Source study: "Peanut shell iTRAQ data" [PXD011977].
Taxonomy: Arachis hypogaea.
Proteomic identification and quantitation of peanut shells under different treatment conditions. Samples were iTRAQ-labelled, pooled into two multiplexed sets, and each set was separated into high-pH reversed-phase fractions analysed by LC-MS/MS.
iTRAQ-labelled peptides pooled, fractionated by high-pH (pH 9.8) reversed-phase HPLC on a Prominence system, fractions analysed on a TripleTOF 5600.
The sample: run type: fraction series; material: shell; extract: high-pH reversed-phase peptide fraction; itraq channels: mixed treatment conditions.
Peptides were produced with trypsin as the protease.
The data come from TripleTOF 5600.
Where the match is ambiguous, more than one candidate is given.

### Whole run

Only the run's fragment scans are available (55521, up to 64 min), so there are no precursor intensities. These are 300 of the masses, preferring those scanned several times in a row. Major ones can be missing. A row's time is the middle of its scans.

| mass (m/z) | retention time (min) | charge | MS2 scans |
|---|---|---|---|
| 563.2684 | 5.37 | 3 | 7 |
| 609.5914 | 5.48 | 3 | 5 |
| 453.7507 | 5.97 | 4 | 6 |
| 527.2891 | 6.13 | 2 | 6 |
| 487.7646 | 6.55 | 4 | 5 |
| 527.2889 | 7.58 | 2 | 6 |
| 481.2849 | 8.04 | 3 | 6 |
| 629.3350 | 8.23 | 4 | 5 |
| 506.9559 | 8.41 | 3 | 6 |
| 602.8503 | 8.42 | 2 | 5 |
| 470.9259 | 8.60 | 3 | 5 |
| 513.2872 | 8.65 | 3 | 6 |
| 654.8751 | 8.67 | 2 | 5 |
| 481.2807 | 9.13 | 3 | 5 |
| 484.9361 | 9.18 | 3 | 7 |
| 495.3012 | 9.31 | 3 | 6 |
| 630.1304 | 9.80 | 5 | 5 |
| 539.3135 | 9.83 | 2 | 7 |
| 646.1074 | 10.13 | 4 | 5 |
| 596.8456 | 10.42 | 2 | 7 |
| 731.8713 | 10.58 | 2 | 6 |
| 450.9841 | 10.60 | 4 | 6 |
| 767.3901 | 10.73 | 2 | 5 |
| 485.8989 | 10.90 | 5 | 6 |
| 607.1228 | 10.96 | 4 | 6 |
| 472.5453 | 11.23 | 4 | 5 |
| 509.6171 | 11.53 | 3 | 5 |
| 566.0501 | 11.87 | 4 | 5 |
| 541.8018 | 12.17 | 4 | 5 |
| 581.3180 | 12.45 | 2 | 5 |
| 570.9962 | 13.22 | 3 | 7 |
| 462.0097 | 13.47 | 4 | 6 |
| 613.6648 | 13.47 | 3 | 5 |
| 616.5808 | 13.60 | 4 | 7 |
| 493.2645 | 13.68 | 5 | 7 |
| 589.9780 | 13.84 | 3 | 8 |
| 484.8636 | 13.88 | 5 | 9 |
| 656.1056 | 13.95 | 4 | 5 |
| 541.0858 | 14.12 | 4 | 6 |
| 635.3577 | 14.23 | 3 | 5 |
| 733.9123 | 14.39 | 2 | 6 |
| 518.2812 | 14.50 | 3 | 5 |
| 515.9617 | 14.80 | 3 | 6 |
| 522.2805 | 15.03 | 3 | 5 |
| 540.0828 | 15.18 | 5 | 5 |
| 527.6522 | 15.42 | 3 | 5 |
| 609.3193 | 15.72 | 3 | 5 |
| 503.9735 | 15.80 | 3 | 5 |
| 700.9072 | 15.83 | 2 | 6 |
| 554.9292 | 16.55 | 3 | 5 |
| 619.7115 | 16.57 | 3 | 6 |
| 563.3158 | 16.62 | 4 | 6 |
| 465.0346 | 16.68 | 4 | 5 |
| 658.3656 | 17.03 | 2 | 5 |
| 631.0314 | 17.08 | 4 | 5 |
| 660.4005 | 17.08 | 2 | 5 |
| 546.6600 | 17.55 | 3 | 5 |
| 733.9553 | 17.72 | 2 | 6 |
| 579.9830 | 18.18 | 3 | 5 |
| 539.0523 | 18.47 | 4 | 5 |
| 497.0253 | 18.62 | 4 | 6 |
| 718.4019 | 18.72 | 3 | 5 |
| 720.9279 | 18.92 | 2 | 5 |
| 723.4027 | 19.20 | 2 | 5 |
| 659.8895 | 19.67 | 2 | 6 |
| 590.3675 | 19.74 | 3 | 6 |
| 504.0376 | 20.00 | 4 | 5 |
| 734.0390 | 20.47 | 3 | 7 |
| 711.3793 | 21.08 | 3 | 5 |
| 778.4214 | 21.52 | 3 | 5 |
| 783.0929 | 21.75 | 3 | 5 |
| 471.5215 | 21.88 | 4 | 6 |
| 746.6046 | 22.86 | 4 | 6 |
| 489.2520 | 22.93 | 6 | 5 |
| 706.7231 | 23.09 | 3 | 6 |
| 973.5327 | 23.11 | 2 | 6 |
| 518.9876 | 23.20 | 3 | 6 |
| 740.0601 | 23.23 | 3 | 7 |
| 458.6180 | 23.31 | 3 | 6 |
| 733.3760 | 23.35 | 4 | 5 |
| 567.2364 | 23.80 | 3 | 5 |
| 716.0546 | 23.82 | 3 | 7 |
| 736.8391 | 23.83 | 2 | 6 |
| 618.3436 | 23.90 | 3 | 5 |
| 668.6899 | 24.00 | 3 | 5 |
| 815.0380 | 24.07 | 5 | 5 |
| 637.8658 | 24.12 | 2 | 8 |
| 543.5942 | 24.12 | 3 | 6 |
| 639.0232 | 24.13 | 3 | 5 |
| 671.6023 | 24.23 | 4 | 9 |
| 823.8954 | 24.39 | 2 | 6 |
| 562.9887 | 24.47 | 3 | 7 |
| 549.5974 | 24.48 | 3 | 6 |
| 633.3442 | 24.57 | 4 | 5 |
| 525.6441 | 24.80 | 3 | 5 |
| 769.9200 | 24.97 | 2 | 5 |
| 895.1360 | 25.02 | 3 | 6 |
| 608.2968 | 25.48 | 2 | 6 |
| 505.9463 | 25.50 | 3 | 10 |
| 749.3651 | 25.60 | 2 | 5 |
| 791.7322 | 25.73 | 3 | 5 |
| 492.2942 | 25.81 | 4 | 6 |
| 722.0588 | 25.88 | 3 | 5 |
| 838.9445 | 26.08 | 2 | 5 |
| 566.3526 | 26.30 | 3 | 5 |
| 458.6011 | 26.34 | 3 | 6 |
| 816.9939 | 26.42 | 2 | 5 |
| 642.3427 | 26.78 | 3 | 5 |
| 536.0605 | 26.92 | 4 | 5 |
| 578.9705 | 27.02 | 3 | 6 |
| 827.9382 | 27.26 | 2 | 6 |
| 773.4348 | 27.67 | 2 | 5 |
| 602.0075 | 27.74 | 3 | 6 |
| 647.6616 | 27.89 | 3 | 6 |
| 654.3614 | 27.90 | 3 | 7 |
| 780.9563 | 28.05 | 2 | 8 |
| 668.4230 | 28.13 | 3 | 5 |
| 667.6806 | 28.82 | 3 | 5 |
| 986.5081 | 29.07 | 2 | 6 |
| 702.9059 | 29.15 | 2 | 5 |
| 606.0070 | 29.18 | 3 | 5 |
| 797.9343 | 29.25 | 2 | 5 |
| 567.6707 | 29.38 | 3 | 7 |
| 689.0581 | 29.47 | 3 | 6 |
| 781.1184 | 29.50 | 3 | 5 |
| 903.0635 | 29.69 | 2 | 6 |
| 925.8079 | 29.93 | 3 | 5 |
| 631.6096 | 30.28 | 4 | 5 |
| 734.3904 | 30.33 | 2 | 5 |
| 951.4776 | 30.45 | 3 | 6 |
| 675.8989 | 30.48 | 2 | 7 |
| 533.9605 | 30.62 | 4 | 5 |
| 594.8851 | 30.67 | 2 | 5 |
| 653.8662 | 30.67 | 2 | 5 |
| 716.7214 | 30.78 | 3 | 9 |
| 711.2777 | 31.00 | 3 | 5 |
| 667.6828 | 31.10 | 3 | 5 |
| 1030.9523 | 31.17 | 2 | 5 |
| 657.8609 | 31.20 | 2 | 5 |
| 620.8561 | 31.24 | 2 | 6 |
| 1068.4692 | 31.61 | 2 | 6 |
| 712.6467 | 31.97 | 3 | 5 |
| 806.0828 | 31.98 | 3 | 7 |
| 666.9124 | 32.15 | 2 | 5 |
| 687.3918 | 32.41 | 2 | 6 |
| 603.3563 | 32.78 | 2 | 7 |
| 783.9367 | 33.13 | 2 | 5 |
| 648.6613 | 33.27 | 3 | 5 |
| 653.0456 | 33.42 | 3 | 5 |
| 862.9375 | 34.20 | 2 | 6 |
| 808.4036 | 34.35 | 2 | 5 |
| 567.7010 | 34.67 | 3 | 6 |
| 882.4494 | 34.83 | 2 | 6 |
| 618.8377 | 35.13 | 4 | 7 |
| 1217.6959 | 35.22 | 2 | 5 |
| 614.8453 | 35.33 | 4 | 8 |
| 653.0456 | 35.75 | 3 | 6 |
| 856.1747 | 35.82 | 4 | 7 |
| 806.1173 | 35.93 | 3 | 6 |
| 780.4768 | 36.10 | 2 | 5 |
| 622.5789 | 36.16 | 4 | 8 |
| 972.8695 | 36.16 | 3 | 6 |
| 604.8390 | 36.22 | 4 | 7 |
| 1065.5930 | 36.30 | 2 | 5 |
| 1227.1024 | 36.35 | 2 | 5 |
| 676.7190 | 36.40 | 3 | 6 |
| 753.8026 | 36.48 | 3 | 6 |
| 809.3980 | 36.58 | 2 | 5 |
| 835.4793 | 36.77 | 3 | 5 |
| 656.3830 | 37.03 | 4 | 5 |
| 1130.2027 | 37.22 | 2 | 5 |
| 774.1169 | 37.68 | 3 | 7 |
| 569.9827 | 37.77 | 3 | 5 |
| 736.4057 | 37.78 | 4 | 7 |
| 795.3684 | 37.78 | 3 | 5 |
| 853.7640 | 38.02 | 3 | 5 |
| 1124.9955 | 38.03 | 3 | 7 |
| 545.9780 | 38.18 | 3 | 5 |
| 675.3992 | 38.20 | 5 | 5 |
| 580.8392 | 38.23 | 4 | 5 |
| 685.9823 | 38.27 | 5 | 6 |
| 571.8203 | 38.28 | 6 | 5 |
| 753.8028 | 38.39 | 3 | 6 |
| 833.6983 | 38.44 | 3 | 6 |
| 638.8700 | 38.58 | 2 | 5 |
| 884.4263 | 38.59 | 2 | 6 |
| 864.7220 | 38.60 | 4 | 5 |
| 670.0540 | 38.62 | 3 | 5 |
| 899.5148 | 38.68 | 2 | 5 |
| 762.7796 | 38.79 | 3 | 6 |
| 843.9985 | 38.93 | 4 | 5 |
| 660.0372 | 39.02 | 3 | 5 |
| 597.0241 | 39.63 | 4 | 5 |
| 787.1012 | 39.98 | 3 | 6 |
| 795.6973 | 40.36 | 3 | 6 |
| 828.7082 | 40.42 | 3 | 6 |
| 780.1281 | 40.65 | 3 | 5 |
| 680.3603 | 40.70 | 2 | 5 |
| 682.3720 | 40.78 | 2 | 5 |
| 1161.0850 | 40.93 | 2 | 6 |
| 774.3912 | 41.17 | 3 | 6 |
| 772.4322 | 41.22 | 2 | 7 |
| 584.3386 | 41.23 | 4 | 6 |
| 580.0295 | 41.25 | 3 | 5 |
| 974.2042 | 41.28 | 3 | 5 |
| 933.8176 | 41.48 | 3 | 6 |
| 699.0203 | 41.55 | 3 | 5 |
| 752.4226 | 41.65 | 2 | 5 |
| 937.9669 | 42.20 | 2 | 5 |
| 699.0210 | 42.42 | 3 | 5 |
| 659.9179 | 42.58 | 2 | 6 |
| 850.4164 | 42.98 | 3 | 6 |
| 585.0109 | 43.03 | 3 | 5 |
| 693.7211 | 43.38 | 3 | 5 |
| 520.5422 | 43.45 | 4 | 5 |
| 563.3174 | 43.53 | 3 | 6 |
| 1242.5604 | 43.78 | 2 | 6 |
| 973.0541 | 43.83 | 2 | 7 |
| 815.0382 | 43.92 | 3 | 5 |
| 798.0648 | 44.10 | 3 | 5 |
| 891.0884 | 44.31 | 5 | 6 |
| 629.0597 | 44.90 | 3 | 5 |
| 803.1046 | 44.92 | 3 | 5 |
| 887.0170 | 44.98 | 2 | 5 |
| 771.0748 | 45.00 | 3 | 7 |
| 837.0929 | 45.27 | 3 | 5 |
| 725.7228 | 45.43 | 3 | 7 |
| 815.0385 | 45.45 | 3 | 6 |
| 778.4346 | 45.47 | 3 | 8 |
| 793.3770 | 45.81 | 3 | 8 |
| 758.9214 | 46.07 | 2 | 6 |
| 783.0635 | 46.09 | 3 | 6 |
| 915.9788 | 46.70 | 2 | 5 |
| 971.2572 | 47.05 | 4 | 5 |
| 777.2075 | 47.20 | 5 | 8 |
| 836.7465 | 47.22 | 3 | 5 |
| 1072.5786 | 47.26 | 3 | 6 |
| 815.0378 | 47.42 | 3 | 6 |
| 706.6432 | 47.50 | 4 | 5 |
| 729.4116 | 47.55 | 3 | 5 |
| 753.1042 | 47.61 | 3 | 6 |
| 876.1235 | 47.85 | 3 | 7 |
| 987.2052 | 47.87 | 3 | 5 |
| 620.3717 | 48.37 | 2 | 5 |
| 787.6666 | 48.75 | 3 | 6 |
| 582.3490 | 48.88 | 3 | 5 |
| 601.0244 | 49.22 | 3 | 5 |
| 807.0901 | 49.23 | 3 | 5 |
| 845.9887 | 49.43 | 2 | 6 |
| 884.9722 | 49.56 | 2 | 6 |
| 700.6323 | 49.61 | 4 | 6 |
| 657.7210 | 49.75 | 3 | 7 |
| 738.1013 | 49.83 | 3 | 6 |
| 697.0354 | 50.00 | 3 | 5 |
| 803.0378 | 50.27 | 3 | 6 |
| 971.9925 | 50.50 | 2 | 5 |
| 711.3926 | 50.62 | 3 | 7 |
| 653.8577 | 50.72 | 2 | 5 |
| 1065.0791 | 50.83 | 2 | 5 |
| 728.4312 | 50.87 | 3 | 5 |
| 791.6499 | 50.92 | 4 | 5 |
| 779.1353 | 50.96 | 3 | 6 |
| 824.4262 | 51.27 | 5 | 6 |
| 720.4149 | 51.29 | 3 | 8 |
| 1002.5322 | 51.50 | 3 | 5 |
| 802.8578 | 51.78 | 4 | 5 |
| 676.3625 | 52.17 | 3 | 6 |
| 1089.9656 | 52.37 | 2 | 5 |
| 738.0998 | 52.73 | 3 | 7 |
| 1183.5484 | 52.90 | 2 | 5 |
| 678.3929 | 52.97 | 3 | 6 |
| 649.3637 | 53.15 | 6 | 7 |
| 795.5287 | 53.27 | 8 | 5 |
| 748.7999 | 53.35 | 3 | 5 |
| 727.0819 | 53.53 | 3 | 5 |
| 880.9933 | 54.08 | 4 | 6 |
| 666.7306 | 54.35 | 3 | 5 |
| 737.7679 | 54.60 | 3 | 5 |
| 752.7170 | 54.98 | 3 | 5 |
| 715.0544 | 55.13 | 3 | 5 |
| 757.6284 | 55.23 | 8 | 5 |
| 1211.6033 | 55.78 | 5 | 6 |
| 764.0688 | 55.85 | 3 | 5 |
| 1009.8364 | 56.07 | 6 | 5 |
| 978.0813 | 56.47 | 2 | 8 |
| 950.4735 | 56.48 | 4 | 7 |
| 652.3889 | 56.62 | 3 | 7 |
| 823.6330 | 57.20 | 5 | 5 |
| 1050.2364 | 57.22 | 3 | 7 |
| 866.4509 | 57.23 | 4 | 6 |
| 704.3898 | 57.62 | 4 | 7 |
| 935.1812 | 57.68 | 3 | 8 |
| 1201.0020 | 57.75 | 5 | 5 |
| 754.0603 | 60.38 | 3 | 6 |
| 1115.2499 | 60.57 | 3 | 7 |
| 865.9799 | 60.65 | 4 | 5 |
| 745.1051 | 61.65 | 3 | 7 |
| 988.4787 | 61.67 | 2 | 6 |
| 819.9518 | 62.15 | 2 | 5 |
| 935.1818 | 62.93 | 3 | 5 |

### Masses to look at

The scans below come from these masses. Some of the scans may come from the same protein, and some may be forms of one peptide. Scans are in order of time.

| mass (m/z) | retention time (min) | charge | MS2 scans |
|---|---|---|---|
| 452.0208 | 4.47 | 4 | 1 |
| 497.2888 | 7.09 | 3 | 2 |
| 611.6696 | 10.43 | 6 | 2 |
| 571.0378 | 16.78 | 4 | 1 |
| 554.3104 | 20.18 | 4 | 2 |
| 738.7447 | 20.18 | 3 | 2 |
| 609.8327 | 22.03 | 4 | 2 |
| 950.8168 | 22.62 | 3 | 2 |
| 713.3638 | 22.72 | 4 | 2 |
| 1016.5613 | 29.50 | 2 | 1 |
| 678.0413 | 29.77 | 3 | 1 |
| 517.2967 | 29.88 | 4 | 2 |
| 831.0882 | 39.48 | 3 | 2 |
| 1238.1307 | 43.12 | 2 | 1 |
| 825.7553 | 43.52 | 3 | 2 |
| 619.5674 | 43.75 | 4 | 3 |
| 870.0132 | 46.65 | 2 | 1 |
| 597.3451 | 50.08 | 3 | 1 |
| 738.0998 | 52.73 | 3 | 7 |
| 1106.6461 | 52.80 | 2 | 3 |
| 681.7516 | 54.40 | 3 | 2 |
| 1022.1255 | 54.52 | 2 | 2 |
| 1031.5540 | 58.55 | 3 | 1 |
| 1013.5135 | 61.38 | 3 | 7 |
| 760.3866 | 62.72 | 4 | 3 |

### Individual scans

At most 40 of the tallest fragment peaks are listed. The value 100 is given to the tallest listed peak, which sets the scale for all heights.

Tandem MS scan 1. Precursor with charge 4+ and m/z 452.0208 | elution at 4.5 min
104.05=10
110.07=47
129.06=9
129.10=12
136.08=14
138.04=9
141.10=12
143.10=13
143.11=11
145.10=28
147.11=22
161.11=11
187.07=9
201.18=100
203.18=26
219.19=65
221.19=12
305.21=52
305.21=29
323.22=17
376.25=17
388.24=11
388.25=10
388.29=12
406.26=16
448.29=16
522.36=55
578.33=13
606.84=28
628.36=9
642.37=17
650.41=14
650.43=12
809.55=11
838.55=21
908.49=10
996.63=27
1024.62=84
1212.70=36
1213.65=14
Possible peptides:
1. [+304.2054]-TK[+304.2054]GEMGAAK[+304.2054] - confident, 99%
Source protein: proline--tRNA ligase (Ahy_B06g080798, A0A444YJ19)
Annotated peaks:
1024.62,b4
522.36,y2
1212.70,b6
305.21,whole tag
606.84,b6^2
996.63,a4
838.55,b2
642.37,b7^2
406.26,b1
448.29,b3^2
650.41,y4
578.33,b5^2
104.05,M immonium

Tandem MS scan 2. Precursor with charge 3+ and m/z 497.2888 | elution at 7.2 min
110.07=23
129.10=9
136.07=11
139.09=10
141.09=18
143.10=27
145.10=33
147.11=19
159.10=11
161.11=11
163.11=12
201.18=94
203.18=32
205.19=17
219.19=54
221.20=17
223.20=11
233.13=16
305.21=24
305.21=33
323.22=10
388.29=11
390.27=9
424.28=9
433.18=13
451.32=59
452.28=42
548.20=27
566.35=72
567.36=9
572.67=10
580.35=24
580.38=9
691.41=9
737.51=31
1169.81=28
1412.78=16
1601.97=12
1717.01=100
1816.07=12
Possible peptides:
1. [+304.2054]-FQTTQEK[+304.2054] - probable, 90%
Source protein: 60S ribosomal protein (Ahy_B09g099332, A0A444XTM3)
Annotated peaks:
451.32,y1
452.28,b1
305.21,whole tag
580.35,b2
424.28,a1

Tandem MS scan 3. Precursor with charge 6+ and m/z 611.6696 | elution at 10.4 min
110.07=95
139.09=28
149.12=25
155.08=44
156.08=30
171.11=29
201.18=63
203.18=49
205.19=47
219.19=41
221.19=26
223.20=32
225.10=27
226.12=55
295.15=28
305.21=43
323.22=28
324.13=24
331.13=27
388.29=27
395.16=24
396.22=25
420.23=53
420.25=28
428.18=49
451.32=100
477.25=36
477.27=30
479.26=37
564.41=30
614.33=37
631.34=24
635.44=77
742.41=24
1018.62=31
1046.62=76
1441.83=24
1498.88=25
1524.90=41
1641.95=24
Possible peptides:
1. [+304.2054]-DGHK[+304.2054]PGLQTVPTN[+0.9840]DPQVQDAANHAIK[+304.2054] - unlikely, 30%
2. [+304.2054]-DGHK[+304.2054]PGLQTVPTNDPQVQDAAN[+0.9840]HAIK[+304.2054] - unlikely, 20%
3. [+304.2054]-DGHK[+304.2054]PGLQTVPTNDPQVQDAANHAIK[+304.2054] isolated at M+1 - unlikely, 15%
4. [+304.2054]-DGHK[+304.2054]PGLQTVPTNDPQVQ[+0.9840]DAANHAIK[+304.2054] - unlikely, 5%
Source protein: Cysteine proteinase inhibitor (Ahy_A08g040602, A0A445C0E0), if the peptide is right
Annotated peaks (first sequence):
451.32,y1
110.07,H immonium
635.44,y3
1046.62,b4
420.23,b1
305.21,whole tag
1018.62,a4
477.27,b2
564.41,y2
396.22,PGLQ internal
1641.95,b10
1441.83,b8

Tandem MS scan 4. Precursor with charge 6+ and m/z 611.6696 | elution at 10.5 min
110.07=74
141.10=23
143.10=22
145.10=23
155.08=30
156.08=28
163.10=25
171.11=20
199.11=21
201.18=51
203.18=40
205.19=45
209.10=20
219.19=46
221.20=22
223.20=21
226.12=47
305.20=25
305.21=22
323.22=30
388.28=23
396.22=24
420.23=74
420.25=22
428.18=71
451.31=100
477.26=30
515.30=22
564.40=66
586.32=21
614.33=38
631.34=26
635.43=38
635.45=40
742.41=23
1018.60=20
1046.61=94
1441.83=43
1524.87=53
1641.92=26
Possible peptides:
1. [+304.2054]-DGHK[+304.2054]PGLQTVPTNDPQVQDAAN[+0.9840]HAIK[+304.2054] - possible, 40%
2. [+304.2054]-DGHK[+304.2054]PGLQTVPTN[+0.9840]DPQVQDAANHAIK[+304.2054] - unlikely, 20%
3. [+304.2054]-DGHK[+304.2054]PGLQTVPTNDPQVQDAANHAIK[+304.2054] isolated at M+1 - unlikely, 10%
Source protein: Cysteine proteinase inhibitor (Ahy_A08g040602, A0A445C0E0), if the peptide is right
Annotated peaks (first sequence):
451.31,y1
1046.61,b4
110.07,H immonium
420.23,b1
564.40,y2
1524.87,b9-H2O
1441.83,b8
635.43,y3
477.26,b2
396.22,PGLQ internal
515.30,y7^2
586.32,a3
171.11,GL internal

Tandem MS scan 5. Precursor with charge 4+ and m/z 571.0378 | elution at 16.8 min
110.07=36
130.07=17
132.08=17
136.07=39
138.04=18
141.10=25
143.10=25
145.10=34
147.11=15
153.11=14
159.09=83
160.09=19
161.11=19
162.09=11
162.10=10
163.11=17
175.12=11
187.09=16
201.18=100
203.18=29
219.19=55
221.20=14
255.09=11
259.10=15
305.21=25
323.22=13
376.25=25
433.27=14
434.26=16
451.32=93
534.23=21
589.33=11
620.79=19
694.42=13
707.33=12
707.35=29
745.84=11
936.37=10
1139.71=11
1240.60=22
Possible peptides:
1. [+304.2054]-AESDFRDN[+0.9840]YSPGWK[+304.2054] - likely, 65%
Source protein: proline--tRNA ligase (Ahy_B06g080798, A0A444YJ19), if the peptide is right
Annotated peaks:
451.32,y1
159.09,W immonium
136.07,Y immonium
707.35,b4
305.21,whole tag
376.25,b1
534.23,DFRD internal
620.79,b8^2
694.42,y3
745.84,b10^2

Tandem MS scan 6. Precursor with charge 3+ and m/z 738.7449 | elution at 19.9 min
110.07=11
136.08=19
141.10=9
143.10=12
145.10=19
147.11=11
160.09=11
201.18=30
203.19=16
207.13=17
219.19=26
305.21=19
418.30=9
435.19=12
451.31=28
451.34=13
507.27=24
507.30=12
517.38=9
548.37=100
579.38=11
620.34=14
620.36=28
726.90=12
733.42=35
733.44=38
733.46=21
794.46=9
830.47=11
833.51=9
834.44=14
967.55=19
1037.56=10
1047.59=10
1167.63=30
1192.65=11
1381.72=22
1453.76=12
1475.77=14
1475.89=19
Possible peptides:
1. [+304.2054]-SDLLPHAEVDAVDPK[+304.2054] - confident, 99%
Source protein: NAD-dependent epimerase/dehydratase domain-containing protein (Ahy_A02g009633, A0A445EHL4)
Annotated peaks:
548.37,y2
733.44,b4
1167.63,b8
451.31,y1
620.36,b3
507.27,b2
1381.72,b10
967.55,b6
726.90,b11^2
110.07,H immonium
1047.59,y7
833.51,y5

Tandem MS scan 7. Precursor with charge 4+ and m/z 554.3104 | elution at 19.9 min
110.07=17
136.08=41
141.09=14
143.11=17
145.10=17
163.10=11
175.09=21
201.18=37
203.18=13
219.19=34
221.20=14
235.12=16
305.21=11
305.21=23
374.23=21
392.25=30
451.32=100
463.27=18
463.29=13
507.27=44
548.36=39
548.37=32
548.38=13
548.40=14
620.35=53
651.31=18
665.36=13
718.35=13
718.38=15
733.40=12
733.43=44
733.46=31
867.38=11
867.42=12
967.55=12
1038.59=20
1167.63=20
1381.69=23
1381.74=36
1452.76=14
The same neutral mass as scan 6, at another charge and at about the same time. Shared peaks include scan 6's b2, b3, b4, b6, b8, b10, y1 and y2.
Possible peptides:
1. [+304.2054]-SDLLPHAEVDAVDPK[+304.2054] - confident, 99%
Source protein: NAD-dependent epimerase/dehydratase domain-containing protein (Ahy_A02g009633, A0A445EHL4)
Annotated peaks:
451.32,y1
620.35,b3
733.43,b4
507.27,b2
1381.74,b10
548.37,y2
392.25,b1
305.21,whole tag
1167.63,b8
1038.59,b7
110.07,H immonium
1452.76,b11
967.55,b6

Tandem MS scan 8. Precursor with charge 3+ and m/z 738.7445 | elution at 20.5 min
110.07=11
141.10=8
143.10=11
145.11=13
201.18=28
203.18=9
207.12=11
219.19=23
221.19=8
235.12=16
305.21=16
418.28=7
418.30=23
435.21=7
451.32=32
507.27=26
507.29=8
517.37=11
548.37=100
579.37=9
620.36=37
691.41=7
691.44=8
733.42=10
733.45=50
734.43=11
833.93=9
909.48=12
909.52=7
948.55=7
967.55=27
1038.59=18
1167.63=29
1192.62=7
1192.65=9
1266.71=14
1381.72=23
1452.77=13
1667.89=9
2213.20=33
Same neutral mass as scan 7, in a different charge state. The peaks in common include that scan's b3, b6, b7, b8, b10, b11, y1 and y2.
Possible peptides:
1. [+304.2054]-SDLLPHAEVDAVDPK[+304.2054] - confident, 99%
Source protein: NAD-dependent epimerase/dehydratase domain-containing protein (Ahy_A02g009633, A0A445EHL4)
Annotated peaks:
548.37,y2
733.45,b4
620.36,b3
451.32,y1
1167.63,b8
967.55,b6
507.27,b2
1381.72,b10
1038.59,b7
235.12,PH internal
305.21,whole tag
1266.71,b9
1452.77,b11
110.07,H immonium
207.12,PH-CO internal
833.93,b13^2

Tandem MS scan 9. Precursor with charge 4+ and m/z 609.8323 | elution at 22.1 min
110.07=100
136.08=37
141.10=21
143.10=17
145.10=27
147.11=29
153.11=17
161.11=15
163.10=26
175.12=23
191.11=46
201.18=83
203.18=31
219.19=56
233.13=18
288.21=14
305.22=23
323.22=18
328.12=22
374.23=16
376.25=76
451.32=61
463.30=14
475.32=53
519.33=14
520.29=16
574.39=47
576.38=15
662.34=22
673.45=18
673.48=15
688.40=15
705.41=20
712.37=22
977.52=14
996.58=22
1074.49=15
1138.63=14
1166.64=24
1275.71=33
Possible peptides:
1. [+304.2054]-AFPFRDQHFFASTEK[+304.2054] - possible, 60%
Source protein: NAD-dependent epimerase/dehydratase domain-containing protein (Ahy_A02g009633, A0A445EHL4), if the peptide is right
Annotated peaks:
110.07,H immonium
376.25,b1
451.32,y1
1166.64,b7
305.22,whole tag
1138.63,a7

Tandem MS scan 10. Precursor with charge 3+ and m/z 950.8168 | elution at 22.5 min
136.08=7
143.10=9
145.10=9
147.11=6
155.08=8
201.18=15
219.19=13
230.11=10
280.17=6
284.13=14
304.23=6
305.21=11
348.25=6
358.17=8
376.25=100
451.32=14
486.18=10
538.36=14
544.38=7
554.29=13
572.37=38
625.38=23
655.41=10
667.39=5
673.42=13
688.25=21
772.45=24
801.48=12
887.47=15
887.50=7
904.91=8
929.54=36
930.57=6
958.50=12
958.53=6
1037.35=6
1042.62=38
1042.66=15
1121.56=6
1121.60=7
Possible peptides:
1. [+304.2054]-APVTQQLPGESDSDYADFSSK[+304.2054] - confident, 99%
Source protein: NAD-dependent epimerase/dehydratase domain-containing protein (Ahy_A02g009633, A0A445EHL4)
Annotated peaks:
376.25,b1
572.37,b3
1042.62,b7
929.54,b6
772.45,y4
625.38,y3
887.47,y5
284.13,PGE internal
538.36,y2
451.32,y1
673.42,b4
554.29,PVTQQ internal
801.48,b5
305.21,whole tag
655.41,b4-H2O
486.18,PGESD internal
230.11,TQ internal
358.17,TQQ internal
155.08,PG internal
904.91,y14^2
544.38,a3
136.08,Y immonium
958.53,y6
1121.56,y7
348.25,a1

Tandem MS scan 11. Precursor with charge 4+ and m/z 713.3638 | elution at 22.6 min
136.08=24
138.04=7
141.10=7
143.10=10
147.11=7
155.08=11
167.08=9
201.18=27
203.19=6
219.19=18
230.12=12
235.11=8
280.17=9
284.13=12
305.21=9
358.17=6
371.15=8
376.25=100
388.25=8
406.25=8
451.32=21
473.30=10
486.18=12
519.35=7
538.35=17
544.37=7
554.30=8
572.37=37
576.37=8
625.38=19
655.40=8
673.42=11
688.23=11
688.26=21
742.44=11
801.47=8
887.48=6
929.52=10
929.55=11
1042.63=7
The same neutral mass as scan 10, at another charge and at about the same time. Shared peaks include that scan's b4, b5, b6, b7, y1, y2, y3 and y5.
Possible peptides:
1. [+304.2054]-APVTQQLPGESDSDYADFSSK[+304.2054] - confident, 99%
Source protein: NAD-dependent epimerase/dehydratase domain-containing protein (Ahy_A02g009633, A0A445EHL4)
Annotated peaks:
376.25,b1
572.37,b3
136.08,Y immonium
451.32,y1
625.38,y3
538.35,y2
486.18,PGESD internal
230.12,TQ internal
284.13,PGE internal
155.08,PG internal
929.55,b6
673.42,b4
473.30,b2
305.21,whole tag
554.30,PVTQQ internal
655.40,b4-H2O
235.11,YA internal
801.47,b5
371.15,PGES internal
1042.63,b7
544.37,a3
887.48,y5
358.17,TQQ internal

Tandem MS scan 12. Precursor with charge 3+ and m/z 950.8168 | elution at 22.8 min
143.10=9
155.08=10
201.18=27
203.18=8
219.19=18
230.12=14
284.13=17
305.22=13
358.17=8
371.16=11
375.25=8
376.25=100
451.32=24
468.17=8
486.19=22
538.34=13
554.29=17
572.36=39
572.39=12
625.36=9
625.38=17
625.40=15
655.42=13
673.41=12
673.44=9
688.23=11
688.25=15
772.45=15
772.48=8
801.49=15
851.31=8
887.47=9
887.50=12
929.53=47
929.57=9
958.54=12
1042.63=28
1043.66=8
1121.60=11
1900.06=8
Same precursor as scan 10 and at about the same time. Shared peaks include scan 10's b4, b5, b6, b7, y1, y3, y4 and y5.
Possible peptides:
1. [+304.2054]-APVTQQLPGESDSDYADFSSK[+304.2054] - confident, 99%
Source protein: NAD-dependent epimerase/dehydratase domain-containing protein (Ahy_A02g009633, A0A445EHL4)
Annotated peaks:
376.25,b1
929.53,b6
572.36,b3
1042.63,b7
451.32,y1
554.29,PVTQQ internal
625.38,y3
801.49,b5
772.45,y4
655.42,b4-H2O
538.34,y2
673.41,b4
155.08,PG internal
887.47,y5
358.17,TQQ internal

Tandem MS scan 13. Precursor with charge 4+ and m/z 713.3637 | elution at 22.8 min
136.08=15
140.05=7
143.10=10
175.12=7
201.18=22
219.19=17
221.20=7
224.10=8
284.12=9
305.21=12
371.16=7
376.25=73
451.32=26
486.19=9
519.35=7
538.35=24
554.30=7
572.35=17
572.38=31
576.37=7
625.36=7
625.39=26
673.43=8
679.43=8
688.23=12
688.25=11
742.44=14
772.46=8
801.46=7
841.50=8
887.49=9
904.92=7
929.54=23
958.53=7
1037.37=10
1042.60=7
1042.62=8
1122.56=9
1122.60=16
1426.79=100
The same precursor as scan 11 and at about the same time. The peaks in common include that scan's b3, b4, b6, b7, y1, y2, y3 and y5.
Possible peptides:
1. [+304.2054]-APVTQQLPGESDSDYADFSSK[+304.2054] - confident, 99%
Source protein: NAD-dependent epimerase/dehydratase domain-containing protein (Ahy_A02g009633, A0A445EHL4)
Annotated peaks:
376.25,b1
572.38,b3
625.39,y3
451.32,y1
538.35,y2
929.54,b6
136.08,Y immonium
305.21,whole tag
887.49,y5
1042.62,b7
772.46,y4
673.43,b4
371.16,PGES internal
958.53,y6
904.92,y14^2

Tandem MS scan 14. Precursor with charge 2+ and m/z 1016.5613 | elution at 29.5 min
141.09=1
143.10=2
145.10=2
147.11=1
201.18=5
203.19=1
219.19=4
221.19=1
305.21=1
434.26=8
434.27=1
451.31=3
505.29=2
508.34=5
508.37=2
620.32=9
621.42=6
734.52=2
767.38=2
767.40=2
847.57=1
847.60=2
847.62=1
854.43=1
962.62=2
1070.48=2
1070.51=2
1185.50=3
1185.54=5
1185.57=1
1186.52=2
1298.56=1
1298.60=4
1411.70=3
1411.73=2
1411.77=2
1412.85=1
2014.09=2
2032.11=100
Possible peptides:
1. [+304.2054]-EADFSTDDIILGK[+304.2054] - confident, 99%
Source protein: NAD-dependent epimerase/dehydratase domain-containing protein (Ahy_A02g009633, A0A445EHL4)
Annotated peaks:
2032.11,p
620.32,b3
434.26,b1
621.42,y3
508.34,y2
1185.54,b8
1298.60,b9
451.31,y1
1411.70,b10
505.29,b2
767.40,b4
847.60,y5
962.62,y6
734.52,y4
1070.48,b7
854.43,b5

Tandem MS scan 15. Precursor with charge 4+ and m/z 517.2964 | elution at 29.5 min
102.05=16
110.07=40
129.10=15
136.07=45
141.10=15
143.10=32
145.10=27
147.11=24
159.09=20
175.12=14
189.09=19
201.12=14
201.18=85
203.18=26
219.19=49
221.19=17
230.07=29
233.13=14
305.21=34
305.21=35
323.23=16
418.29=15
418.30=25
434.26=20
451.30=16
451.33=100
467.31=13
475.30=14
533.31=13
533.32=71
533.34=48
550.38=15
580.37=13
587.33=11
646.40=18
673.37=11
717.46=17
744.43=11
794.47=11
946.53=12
Possible peptides:
1. [+304.2054]-IDIANDNLVDEVK[+304.2054] - confident, 99%
Source protein: proline--tRNA ligase (Ahy_B06g080798, A0A444YJ19)
Annotated peaks:
451.33,y1
533.32,b2
418.30,b1
646.40,b3
717.46,b4
102.05,E immonium
550.38,y2
946.53,b6
794.47,y4

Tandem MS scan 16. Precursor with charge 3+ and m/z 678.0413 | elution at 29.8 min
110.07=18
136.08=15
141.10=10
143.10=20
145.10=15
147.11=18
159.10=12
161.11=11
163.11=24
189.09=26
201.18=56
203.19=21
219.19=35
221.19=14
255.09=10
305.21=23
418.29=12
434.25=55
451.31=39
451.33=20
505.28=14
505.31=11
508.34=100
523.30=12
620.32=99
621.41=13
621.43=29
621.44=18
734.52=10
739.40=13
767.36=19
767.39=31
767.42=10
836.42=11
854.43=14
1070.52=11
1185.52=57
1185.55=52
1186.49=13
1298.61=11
The same neutral mass as scan 14, in a different charge state and at about the same time. The peaks in common include that scan's b4, b5, b8, b9, y1, y2, y3 and y4.
Possible peptides:
1. [+304.2054]-EADFSTDDIILGK[+304.2054] - confident, 99%
Source protein: NAD-dependent epimerase/dehydratase domain-containing protein (Ahy_A02g009633, A0A445EHL4)
Annotated peaks:
508.34,y2
620.32,b3
1185.52,b8
434.25,b1
451.31,y1
767.39,b4
621.43,y3
305.21,whole tag
505.28,b2
854.43,b5
739.40,a4
836.42,b5-H2O
1298.61,b9
734.52,y4

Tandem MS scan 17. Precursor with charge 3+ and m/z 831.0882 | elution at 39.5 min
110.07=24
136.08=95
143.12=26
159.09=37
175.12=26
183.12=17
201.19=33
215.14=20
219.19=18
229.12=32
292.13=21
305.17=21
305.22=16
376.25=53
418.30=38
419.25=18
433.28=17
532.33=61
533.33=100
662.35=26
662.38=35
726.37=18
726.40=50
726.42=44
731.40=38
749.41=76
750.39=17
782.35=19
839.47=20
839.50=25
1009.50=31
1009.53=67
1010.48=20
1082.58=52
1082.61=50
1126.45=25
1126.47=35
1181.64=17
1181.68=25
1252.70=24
Possible peptides:
1. [+304.2054]-AGSM[+15.9949]DN[+0.9840]GDGIAVGWLGHPIFR - probable, 85%
Source protein: Photosystem II CP47 reaction center protein (psbB, A0A191UJ98)
Annotated peaks:
532.33,y4
376.25,b1
1082.58,y9
726.40,y6
159.09,W immonium
1126.47,b9
175.12,y1
1181.68,y10
839.50,y7
1252.70,y11
110.07,H immonium
305.17,y2-NH3
782.35,b5
433.28,b2

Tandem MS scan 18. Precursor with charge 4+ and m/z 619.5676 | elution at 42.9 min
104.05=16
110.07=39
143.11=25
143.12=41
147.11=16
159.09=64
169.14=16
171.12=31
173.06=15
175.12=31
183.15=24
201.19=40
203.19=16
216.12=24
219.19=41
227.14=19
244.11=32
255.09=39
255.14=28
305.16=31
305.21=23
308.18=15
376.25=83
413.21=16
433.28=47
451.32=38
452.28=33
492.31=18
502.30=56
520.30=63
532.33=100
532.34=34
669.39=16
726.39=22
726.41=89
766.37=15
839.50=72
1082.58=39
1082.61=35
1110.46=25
Against scan 17, this peptide measures about 16.00 Da lighter. Shared peaks include scan 17's b1, b2, y4, y6, y7 and y9. Shifted by that mass: that scan's b5 to 766.37, b9 to 1110.46.
Possible peptides:
1. [+304.2054]-AGSMDN[+0.9840]GDGIAVGWLGHPIFR - probable, 90%
Source protein: Photosystem II CP47 reaction center protein (psbB, A0A191UJ98)
Annotated peaks:
532.33,y4
726.41,y6
376.25,b1
839.50,y7
159.09,W immonium
520.30,b3
502.30,b3-H2O
433.28,b2
110.07,H immonium
1082.58,y9
244.11,GW internal
305.16,y2-NH3
1110.46,b9
305.21,whole tag
492.31,a3
104.05,M immonium
669.39,y5
766.37,b5

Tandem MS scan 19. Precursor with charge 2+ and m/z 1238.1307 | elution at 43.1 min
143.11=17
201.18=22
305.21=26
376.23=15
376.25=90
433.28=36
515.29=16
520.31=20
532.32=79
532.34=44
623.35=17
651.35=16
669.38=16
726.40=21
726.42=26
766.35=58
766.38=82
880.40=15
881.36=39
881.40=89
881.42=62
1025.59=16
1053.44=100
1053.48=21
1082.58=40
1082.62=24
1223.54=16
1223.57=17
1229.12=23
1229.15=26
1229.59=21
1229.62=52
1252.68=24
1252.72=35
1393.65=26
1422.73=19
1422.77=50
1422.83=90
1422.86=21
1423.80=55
The same neutral mass as scan 18, in a different charge state and at about the same time. Shared peaks include that scan's b1, b2, b3, b5, y4, y5, y6 and y9.
Possible peptides:
1. [+304.2054]-AGSMDN[+0.9840]GDGIAVGWLGHPIFR - confident, 98%
Source protein: Photosystem II CP47 reaction center protein (psbB, A0A191UJ98)
Annotated peaks:
1053.44,b8
376.25,b1
1422.83,y13
881.40,b6
766.38,b5
532.32,y4
1229.62,p-NH3^2
1082.58,y9
433.28,b2
305.21,whole tag
1393.65,b12
1252.68,y11
1229.12,p-H2O^2
726.40,y6
520.31,b3
623.35,a4
515.29,y4-NH3
651.35,b4
669.38,y5
1223.54,b10

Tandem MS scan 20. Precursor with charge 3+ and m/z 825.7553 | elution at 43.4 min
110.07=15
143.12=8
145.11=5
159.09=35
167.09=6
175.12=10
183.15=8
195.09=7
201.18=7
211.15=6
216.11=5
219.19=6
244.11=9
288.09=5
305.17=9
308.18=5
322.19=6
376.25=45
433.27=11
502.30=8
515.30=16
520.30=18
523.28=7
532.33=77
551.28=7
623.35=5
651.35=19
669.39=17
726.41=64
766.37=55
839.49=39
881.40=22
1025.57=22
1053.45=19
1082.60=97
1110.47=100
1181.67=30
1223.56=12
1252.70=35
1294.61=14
The same neutral mass as scan 19, in a different charge state and at about the same time. The peaks in common include that scan's b6, b8, b10, y4, y5, y6, y9 and y11.
Possible peptides:
1. [+304.2054]-AGSMDN[+0.9840]GDGIAVGWLGHPIFR - confident, 99%
Source protein: Photosystem II CP47 reaction center protein (psbB, A0A191UJ98)
Annotated peaks:
1110.47,b9
1082.60,y9
532.33,y4
726.41,y6
766.37,b5
376.25,b1
839.49,y7
159.09,W immonium
1252.70,y11
1181.67,y10
1025.57,y8
881.40,b6
1053.45,b8
651.35,b4
520.30,b3
669.39,y5
515.30,y4-NH3
110.07,H immonium
1294.61,b11
1223.56,b10
433.27,b2
175.12,y1
305.17,y2-NH3
244.11,GW internal
183.15,PI-CO internal
502.30,b3-H2O
195.09,GH internal
211.15,PI internal
167.09,GH-CO internal
322.19,y2
288.09,DN[+0.9840]G internal
623.35,a4
216.11,GW-CO internal

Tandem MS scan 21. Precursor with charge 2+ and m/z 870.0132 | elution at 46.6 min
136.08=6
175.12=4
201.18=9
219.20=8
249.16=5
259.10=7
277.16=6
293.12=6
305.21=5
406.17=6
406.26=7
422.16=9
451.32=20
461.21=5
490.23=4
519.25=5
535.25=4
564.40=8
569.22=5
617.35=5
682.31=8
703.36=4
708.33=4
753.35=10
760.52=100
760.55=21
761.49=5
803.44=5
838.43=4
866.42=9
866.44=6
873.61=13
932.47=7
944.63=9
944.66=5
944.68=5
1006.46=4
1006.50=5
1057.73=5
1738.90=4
Possible peptides:
1. IYEEFLAIPVIK[+304.2054] - confident, 99%
Source protein: proline--tRNA ligase (Ahy_B06g080798, A0A444YJ19)
Annotated peaks:
760.52,y4
451.32,y1
873.61,y5
422.16,YEE internal
944.63,y6
866.42,b7
564.40,y2
682.31,b5
249.16,a2
1057.73,y7
569.22,YEEF internal
535.25,b4
838.43,a7

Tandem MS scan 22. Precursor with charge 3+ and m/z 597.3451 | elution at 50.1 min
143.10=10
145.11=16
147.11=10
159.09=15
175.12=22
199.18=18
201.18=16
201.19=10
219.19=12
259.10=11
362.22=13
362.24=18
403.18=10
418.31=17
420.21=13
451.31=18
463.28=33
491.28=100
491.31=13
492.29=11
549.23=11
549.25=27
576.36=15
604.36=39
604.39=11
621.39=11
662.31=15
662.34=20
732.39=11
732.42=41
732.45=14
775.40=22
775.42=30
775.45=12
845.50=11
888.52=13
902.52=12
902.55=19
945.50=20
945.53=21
Possible peptides:
1. [+304.2054]-GELQLGILIENMR - confident, 99%
Source protein: Tr-type G domain-containing protein (Ahy_B03g066710, A0A445A4N8)
Annotated peaks:
491.28,b2
732.42,b4
604.36,b3
463.28,a2
775.42,y6
549.25,y4
945.53,y8
362.24,b1
576.36,a3
902.52,b6
845.50,b5
403.18,y3-NH3

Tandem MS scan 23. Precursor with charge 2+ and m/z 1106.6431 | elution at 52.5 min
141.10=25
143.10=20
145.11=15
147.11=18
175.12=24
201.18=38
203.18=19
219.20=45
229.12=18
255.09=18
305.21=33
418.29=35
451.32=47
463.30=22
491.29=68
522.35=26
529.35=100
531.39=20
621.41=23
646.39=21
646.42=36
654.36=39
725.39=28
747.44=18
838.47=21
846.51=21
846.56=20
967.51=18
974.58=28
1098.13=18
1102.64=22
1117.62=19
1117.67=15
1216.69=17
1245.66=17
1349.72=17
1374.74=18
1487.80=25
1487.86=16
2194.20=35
Possible peptides:
1. [+304.2054]-LLDTVQQNLFDVAK[+304.2054] - confident, 99%
Source protein: proline--tRNA ligase (Ahy_B06g080798, A0A444YJ19)
Annotated peaks:
451.32,y1
646.42,b3
418.29,b1
305.21,whole tag
974.58,b6
522.35,y2
621.41,y3
1102.64,b7
846.51,b5
531.39,b2
1098.13,p-NH3^2
747.44,b4
1216.69,b8
1349.72,y9-NH3

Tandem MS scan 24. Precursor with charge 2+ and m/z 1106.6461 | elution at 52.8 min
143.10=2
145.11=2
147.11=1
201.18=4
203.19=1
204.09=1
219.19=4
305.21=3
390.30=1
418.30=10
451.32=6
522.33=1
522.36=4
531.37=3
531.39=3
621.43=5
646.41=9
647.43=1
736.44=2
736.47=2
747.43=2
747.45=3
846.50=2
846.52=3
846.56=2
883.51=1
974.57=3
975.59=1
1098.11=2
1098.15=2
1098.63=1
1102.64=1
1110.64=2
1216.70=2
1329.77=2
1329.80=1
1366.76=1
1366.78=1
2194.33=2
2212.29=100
The same precursor as scan 23 and at about the same time. Recurring here: scan 23's b4, b5, b6, b7, b8, y1, y2 and y3.
Possible peptides:
1. [+304.2054]-LLDTVQQNLFDVAK[+304.2054] - confident, 99%
Source protein: proline--tRNA ligase (Ahy_B06g080798, A0A444YJ19)
Annotated peaks:
2212.29,p
418.30,b1
646.41,b3
451.32,y1
621.43,y3
522.36,y2
974.57,b6
305.21,whole tag
747.45,b4
846.52,b5
531.39,b2
1329.77,b9
1098.15,p-NH3^2
1110.64,y7
1216.70,b8
736.44,y4
390.30,a1
883.51,y5
1102.64,b7
1366.76,y9

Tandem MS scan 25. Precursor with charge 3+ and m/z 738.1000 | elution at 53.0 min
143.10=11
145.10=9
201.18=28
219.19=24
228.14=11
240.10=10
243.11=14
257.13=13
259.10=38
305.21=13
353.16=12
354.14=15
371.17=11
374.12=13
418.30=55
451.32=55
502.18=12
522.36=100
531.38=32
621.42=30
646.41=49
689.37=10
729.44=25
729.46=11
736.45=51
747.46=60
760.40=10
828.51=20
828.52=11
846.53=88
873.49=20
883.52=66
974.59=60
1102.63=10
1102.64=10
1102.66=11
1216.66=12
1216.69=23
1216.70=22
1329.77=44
The same neutral mass as scan 24, at another charge and at about the same time. The peaks in common include that scan's b7, b8, b9, y1, y2, y3, y4 and y5.
Possible peptides:
1. [+304.2054]-LLDTVQQNLFDVAK[+304.2054] - confident, 99%
Source protein: proline--tRNA ligase (Ahy_B06g080798, A0A444YJ19)
Annotated peaks:
522.36,y2
846.53,b5
883.52,y5
747.46,b4
974.59,b6
451.32,y1
418.30,b1
736.45,y4
646.41,b3
1329.77,b9
531.38,b2
621.42,y3
1216.69,b8
828.51,b5-H2O
305.21,whole tag
228.14,VQ internal
1102.64,b7

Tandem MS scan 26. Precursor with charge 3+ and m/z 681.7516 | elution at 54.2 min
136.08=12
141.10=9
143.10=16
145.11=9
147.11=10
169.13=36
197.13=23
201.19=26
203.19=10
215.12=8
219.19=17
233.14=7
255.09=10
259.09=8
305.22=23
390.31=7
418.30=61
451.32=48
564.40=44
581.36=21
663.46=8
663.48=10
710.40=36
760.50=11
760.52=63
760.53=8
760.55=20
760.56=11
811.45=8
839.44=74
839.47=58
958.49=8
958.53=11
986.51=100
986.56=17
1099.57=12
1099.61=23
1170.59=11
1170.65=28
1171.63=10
Relative to scan 21, the neutral mass is about 304.22 Da heavier. The peaks in common include scan 21's y1, y2 and y4. Shifted by that mass: scan 21's b5 to 986.51, b7 to 1170.65.
Possible peptides:
1. [+304.2054]-IYEEFLAIPVIK[+304.2054] - confident, 99%
Source protein: proline--tRNA ligase (Ahy_B06g080798, A0A444YJ19)
Annotated peaks:
986.51,b5
839.44,b4
760.52,y4
418.30,b1
451.32,y1
564.40,y2
710.40,b3
169.13,PV-CO internal
1170.65,b7
197.13,PV internal
1099.61,b6
305.22,whole tag
581.36,b2
136.08,Y immonium
663.48,y3
811.45,a4
259.09,EE internal
390.31,a1

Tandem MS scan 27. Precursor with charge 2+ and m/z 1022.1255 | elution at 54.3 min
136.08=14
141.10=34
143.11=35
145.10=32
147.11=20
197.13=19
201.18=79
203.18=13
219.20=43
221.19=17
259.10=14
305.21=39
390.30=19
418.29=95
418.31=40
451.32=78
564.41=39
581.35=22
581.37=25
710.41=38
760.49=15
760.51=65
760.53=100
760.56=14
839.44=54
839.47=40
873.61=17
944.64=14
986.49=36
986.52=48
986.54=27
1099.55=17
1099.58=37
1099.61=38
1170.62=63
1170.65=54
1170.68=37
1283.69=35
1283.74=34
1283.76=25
The same neutral mass as scan 26, at another charge and at about the same time. Shared peaks include that scan's b3, b4, b5, b6, b7, y1, y2 and y4.
Possible peptides:
1. [+304.2054]-IYEEFLAIPVIK[+304.2054] - confident, 99%
Source protein: proline--tRNA ligase (Ahy_B06g080798, A0A444YJ19)
Annotated peaks:
760.53,y4
418.29,b1
451.32,y1
1170.62,b7
839.44,b4
986.52,b5
305.21,whole tag
564.41,y2
710.41,b3
1099.61,b6
1283.74,b8
581.35,b2
390.30,a1
873.61,y5
944.64,y6
136.08,Y immonium

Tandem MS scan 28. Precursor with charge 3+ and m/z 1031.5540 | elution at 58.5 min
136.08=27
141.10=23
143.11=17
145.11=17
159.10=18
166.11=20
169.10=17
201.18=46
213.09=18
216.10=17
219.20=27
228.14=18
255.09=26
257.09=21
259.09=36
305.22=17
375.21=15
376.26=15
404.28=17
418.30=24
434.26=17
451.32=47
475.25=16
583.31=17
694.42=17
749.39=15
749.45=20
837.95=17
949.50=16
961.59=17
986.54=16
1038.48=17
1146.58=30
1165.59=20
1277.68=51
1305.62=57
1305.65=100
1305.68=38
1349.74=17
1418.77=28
Possible peptides:
1. [+304.2054]-LMAEAETNLAINVLPGLSESFEVQGR - possible, 60%
Source protein: Tr-type G domain-containing protein (Ahy_B03g066710, A0A445A4N8), if the peptide is right
Annotated peaks:
1305.65,y12
1277.68,b9
1146.58,b8-H2O
418.30,b1
1038.48,y9
949.50,b6

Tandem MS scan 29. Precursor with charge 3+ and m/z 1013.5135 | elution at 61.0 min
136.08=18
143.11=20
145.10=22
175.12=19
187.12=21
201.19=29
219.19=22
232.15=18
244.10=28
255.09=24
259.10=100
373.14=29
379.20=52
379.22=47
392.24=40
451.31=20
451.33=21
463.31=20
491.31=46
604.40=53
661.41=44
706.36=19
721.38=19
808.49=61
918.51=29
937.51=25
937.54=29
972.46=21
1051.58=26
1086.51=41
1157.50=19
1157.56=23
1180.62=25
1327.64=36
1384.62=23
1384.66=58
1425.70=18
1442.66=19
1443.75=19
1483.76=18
Possible peptides:
1. [+304.2054]-SVLGFENEFDLVGGLADSYNLDFGR - confident, 99%
Source protein: NAD-dependent epimerase/dehydratase domain-containing protein (Ahy_A02g009633, A0A445EHL4)
Annotated peaks:
808.49,b5
1384.66,y13
604.40,b3
379.20,y3
491.31,b2
661.41,b4
1086.51,y9
392.24,b1
1327.64,y12
937.54,b6
1051.58,b7
1180.62,b8
463.31,a2
175.12,y1
1157.50,y10
136.08,Y immonium
1425.70,b10-NH3

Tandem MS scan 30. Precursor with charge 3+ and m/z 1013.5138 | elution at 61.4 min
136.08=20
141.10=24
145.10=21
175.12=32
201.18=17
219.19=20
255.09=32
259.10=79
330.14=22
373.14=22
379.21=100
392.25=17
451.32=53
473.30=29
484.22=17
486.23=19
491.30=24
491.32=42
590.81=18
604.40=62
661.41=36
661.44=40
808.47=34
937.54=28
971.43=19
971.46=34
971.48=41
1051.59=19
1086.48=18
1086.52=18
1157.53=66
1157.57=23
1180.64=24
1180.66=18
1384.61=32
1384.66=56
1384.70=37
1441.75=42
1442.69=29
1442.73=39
Same precursor as scan 29 and at about the same time. Shared peaks include scan 29's b4, b6, b7, b8, y1, y3, y9 and y13.
Possible peptides:
1. [+304.2054]-SVLGFENEFDLVGGLADSYNLDFGR - confident, 99%
Source protein: NAD-dependent epimerase/dehydratase domain-containing protein (Ahy_A02g009633, A0A445EHL4)
Annotated peaks:
379.21,y3
1157.53,y10
604.40,b3
1384.66,y13
491.32,b2
1442.73,b10
661.41,b4
971.46,y8
175.12,y1
473.30,b2-H2O
937.54,b6
1180.64,b8
136.08,Y immonium
1051.59,b7
486.23,y8^2
1086.48,y9
392.25,b1

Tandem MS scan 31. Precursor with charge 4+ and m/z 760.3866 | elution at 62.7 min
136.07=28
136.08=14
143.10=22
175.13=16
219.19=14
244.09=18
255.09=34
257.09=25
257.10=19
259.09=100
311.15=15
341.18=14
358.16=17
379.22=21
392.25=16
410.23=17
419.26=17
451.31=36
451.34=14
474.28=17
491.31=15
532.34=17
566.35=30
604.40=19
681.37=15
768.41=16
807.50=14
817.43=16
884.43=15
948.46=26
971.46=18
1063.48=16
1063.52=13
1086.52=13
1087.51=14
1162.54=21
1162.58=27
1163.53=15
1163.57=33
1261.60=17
The same neutral mass as scan 29, at another charge, but 2 min later. Shared peaks include that scan's b1, b2 and b3.
Possible peptides:
1. [+304.2054]-SVLGFENEFDLVGGLADSYNLDFGR - possible, 60%
Source protein: NAD-dependent epimerase/dehydratase domain-containing protein (Ahy_A02g009633, A0A445EHL4), if the peptide is right
Annotated peaks:
1163.57,b8-NH3
136.07,Y immonium
604.40,b3
971.46,y8
392.25,b1
491.31,b2
884.43,y7

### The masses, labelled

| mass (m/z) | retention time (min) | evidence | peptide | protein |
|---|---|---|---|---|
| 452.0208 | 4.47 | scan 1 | [+304.2054]-TK[+304.2054]GEMGAAK[+304.2054] | proline--tRNA ligase (A0A444YJ19) |
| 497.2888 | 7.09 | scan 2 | [+304.2054]-FQTTQEK[+304.2054] | 60S ribosomal protein (A0A444XTM3) |
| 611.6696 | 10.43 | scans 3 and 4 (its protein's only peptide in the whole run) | [+304.2054]-DGHK[+304.2054]PGLQTVPTNDPQVQDAAN[+0.9840]HAIK[+304.2054] (only a guess) | Cysteine proteinase inhibitor (A0A445C0E0), if the peptide is right (rests on one peptide) |
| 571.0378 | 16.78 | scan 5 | [+304.2054]-AESDFRDN[+0.9840]YSPGWK[+304.2054] (uncertain) | proline--tRNA ligase (A0A444YJ19), if the peptide is right |
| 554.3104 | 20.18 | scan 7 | [+304.2054]-SDLLPHAEVDAVDPK[+304.2054] | NAD-dependent epimerase/dehydratase domain-containing protein (A0A445EHL4) |
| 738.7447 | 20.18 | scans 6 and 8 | [+304.2054]-SDLLPHAEVDAVDPK[+304.2054] | NAD-dependent epimerase/dehydratase domain-containing protein (A0A445EHL4) |
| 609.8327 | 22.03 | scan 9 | [+304.2054]-AFPFRDQHFFASTEK[+304.2054] (uncertain) | NAD-dependent epimerase/dehydratase domain-containing protein (A0A445EHL4), if the peptide is right |
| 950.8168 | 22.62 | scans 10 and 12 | [+304.2054]-APVTQQLPGESDSDYADFSSK[+304.2054] | NAD-dependent epimerase/dehydratase domain-containing protein (A0A445EHL4) |
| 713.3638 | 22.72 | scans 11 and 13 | [+304.2054]-APVTQQLPGESDSDYADFSSK[+304.2054] | NAD-dependent epimerase/dehydratase domain-containing protein (A0A445EHL4) |
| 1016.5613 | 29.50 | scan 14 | [+304.2054]-EADFSTDDIILGK[+304.2054] | NAD-dependent epimerase/dehydratase domain-containing protein (A0A445EHL4) |
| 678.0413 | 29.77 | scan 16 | [+304.2054]-EADFSTDDIILGK[+304.2054] | NAD-dependent epimerase/dehydratase domain-containing protein (A0A445EHL4) |
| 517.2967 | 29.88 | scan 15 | [+304.2054]-IDIANDNLVDEVK[+304.2054] | proline--tRNA ligase (A0A444YJ19) |
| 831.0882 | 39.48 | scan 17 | [+304.2054]-AGSM[+15.9949]DN[+0.9840]GDGIAVGWLGHPIFR | psbB |
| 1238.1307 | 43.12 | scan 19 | [+304.2054]-AGSMDN[+0.9840]GDGIAVGWLGHPIFR | psbB |
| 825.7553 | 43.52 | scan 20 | [+304.2054]-AGSMDN[+0.9840]GDGIAVGWLGHPIFR | psbB |
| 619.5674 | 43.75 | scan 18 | [+304.2054]-AGSMDN[+0.9840]GDGIAVGWLGHPIFR | psbB |
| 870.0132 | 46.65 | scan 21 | IYEEFLAIPVIK[+304.2054] | proline--tRNA ligase (A0A444YJ19) |
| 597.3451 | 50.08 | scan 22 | [+304.2054]-GELQLGILIENMR | Tr-type G domain-containing protein (A0A445A4N8) |
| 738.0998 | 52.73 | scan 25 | [+304.2054]-LLDTVQQNLFDVAK[+304.2054] | proline--tRNA ligase (A0A444YJ19) |
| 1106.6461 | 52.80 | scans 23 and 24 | [+304.2054]-LLDTVQQNLFDVAK[+304.2054] | proline--tRNA ligase (A0A444YJ19) |
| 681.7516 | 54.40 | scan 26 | [+304.2054]-IYEEFLAIPVIK[+304.2054] | proline--tRNA ligase (A0A444YJ19) |
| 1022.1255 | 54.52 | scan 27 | [+304.2054]-IYEEFLAIPVIK[+304.2054] | proline--tRNA ligase (A0A444YJ19) |
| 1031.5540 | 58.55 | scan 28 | [+304.2054]-LMAEAETNLAINVLPGLSESFEVQGR (uncertain) | Tr-type G domain-containing protein (A0A445A4N8), if the peptide is right |
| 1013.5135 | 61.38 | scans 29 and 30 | [+304.2054]-SVLGFENEFDLVGGLADSYNLDFGR | NAD-dependent epimerase/dehydratase domain-containing protein (A0A445EHL4) |
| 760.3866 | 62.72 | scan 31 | [+304.2054]-SVLGFENEFDLVGGLADSYNLDFGR (uncertain) | NAD-dependent epimerase/dehydratase domain-containing protein (A0A445EHL4), if the peptide is right |

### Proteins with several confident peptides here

- Scans 1, 15, 21, 23, 24, 25, 26 and 27: 4 peptides of proline--tRNA ligase (Ahy_B06g080798, A0A444YJ19). These scans cover residues 209-220, 417-429, 431-444 and 488-496 of its 530 residues. Scan 5 may belong here too.
- Scans 6, 7, 8, 10, 11, 12, 13, 14, 16, 29 and 30: 4 peptides of NAD-dependent epimerase/dehydratase domain-containing protein (Ahy_A02g009633, A0A445EHL4). These scans cover residues 94-114, 176-190, 337-361 and 367-379 of its 384 residues. Scans 9 and 31 may belong here too.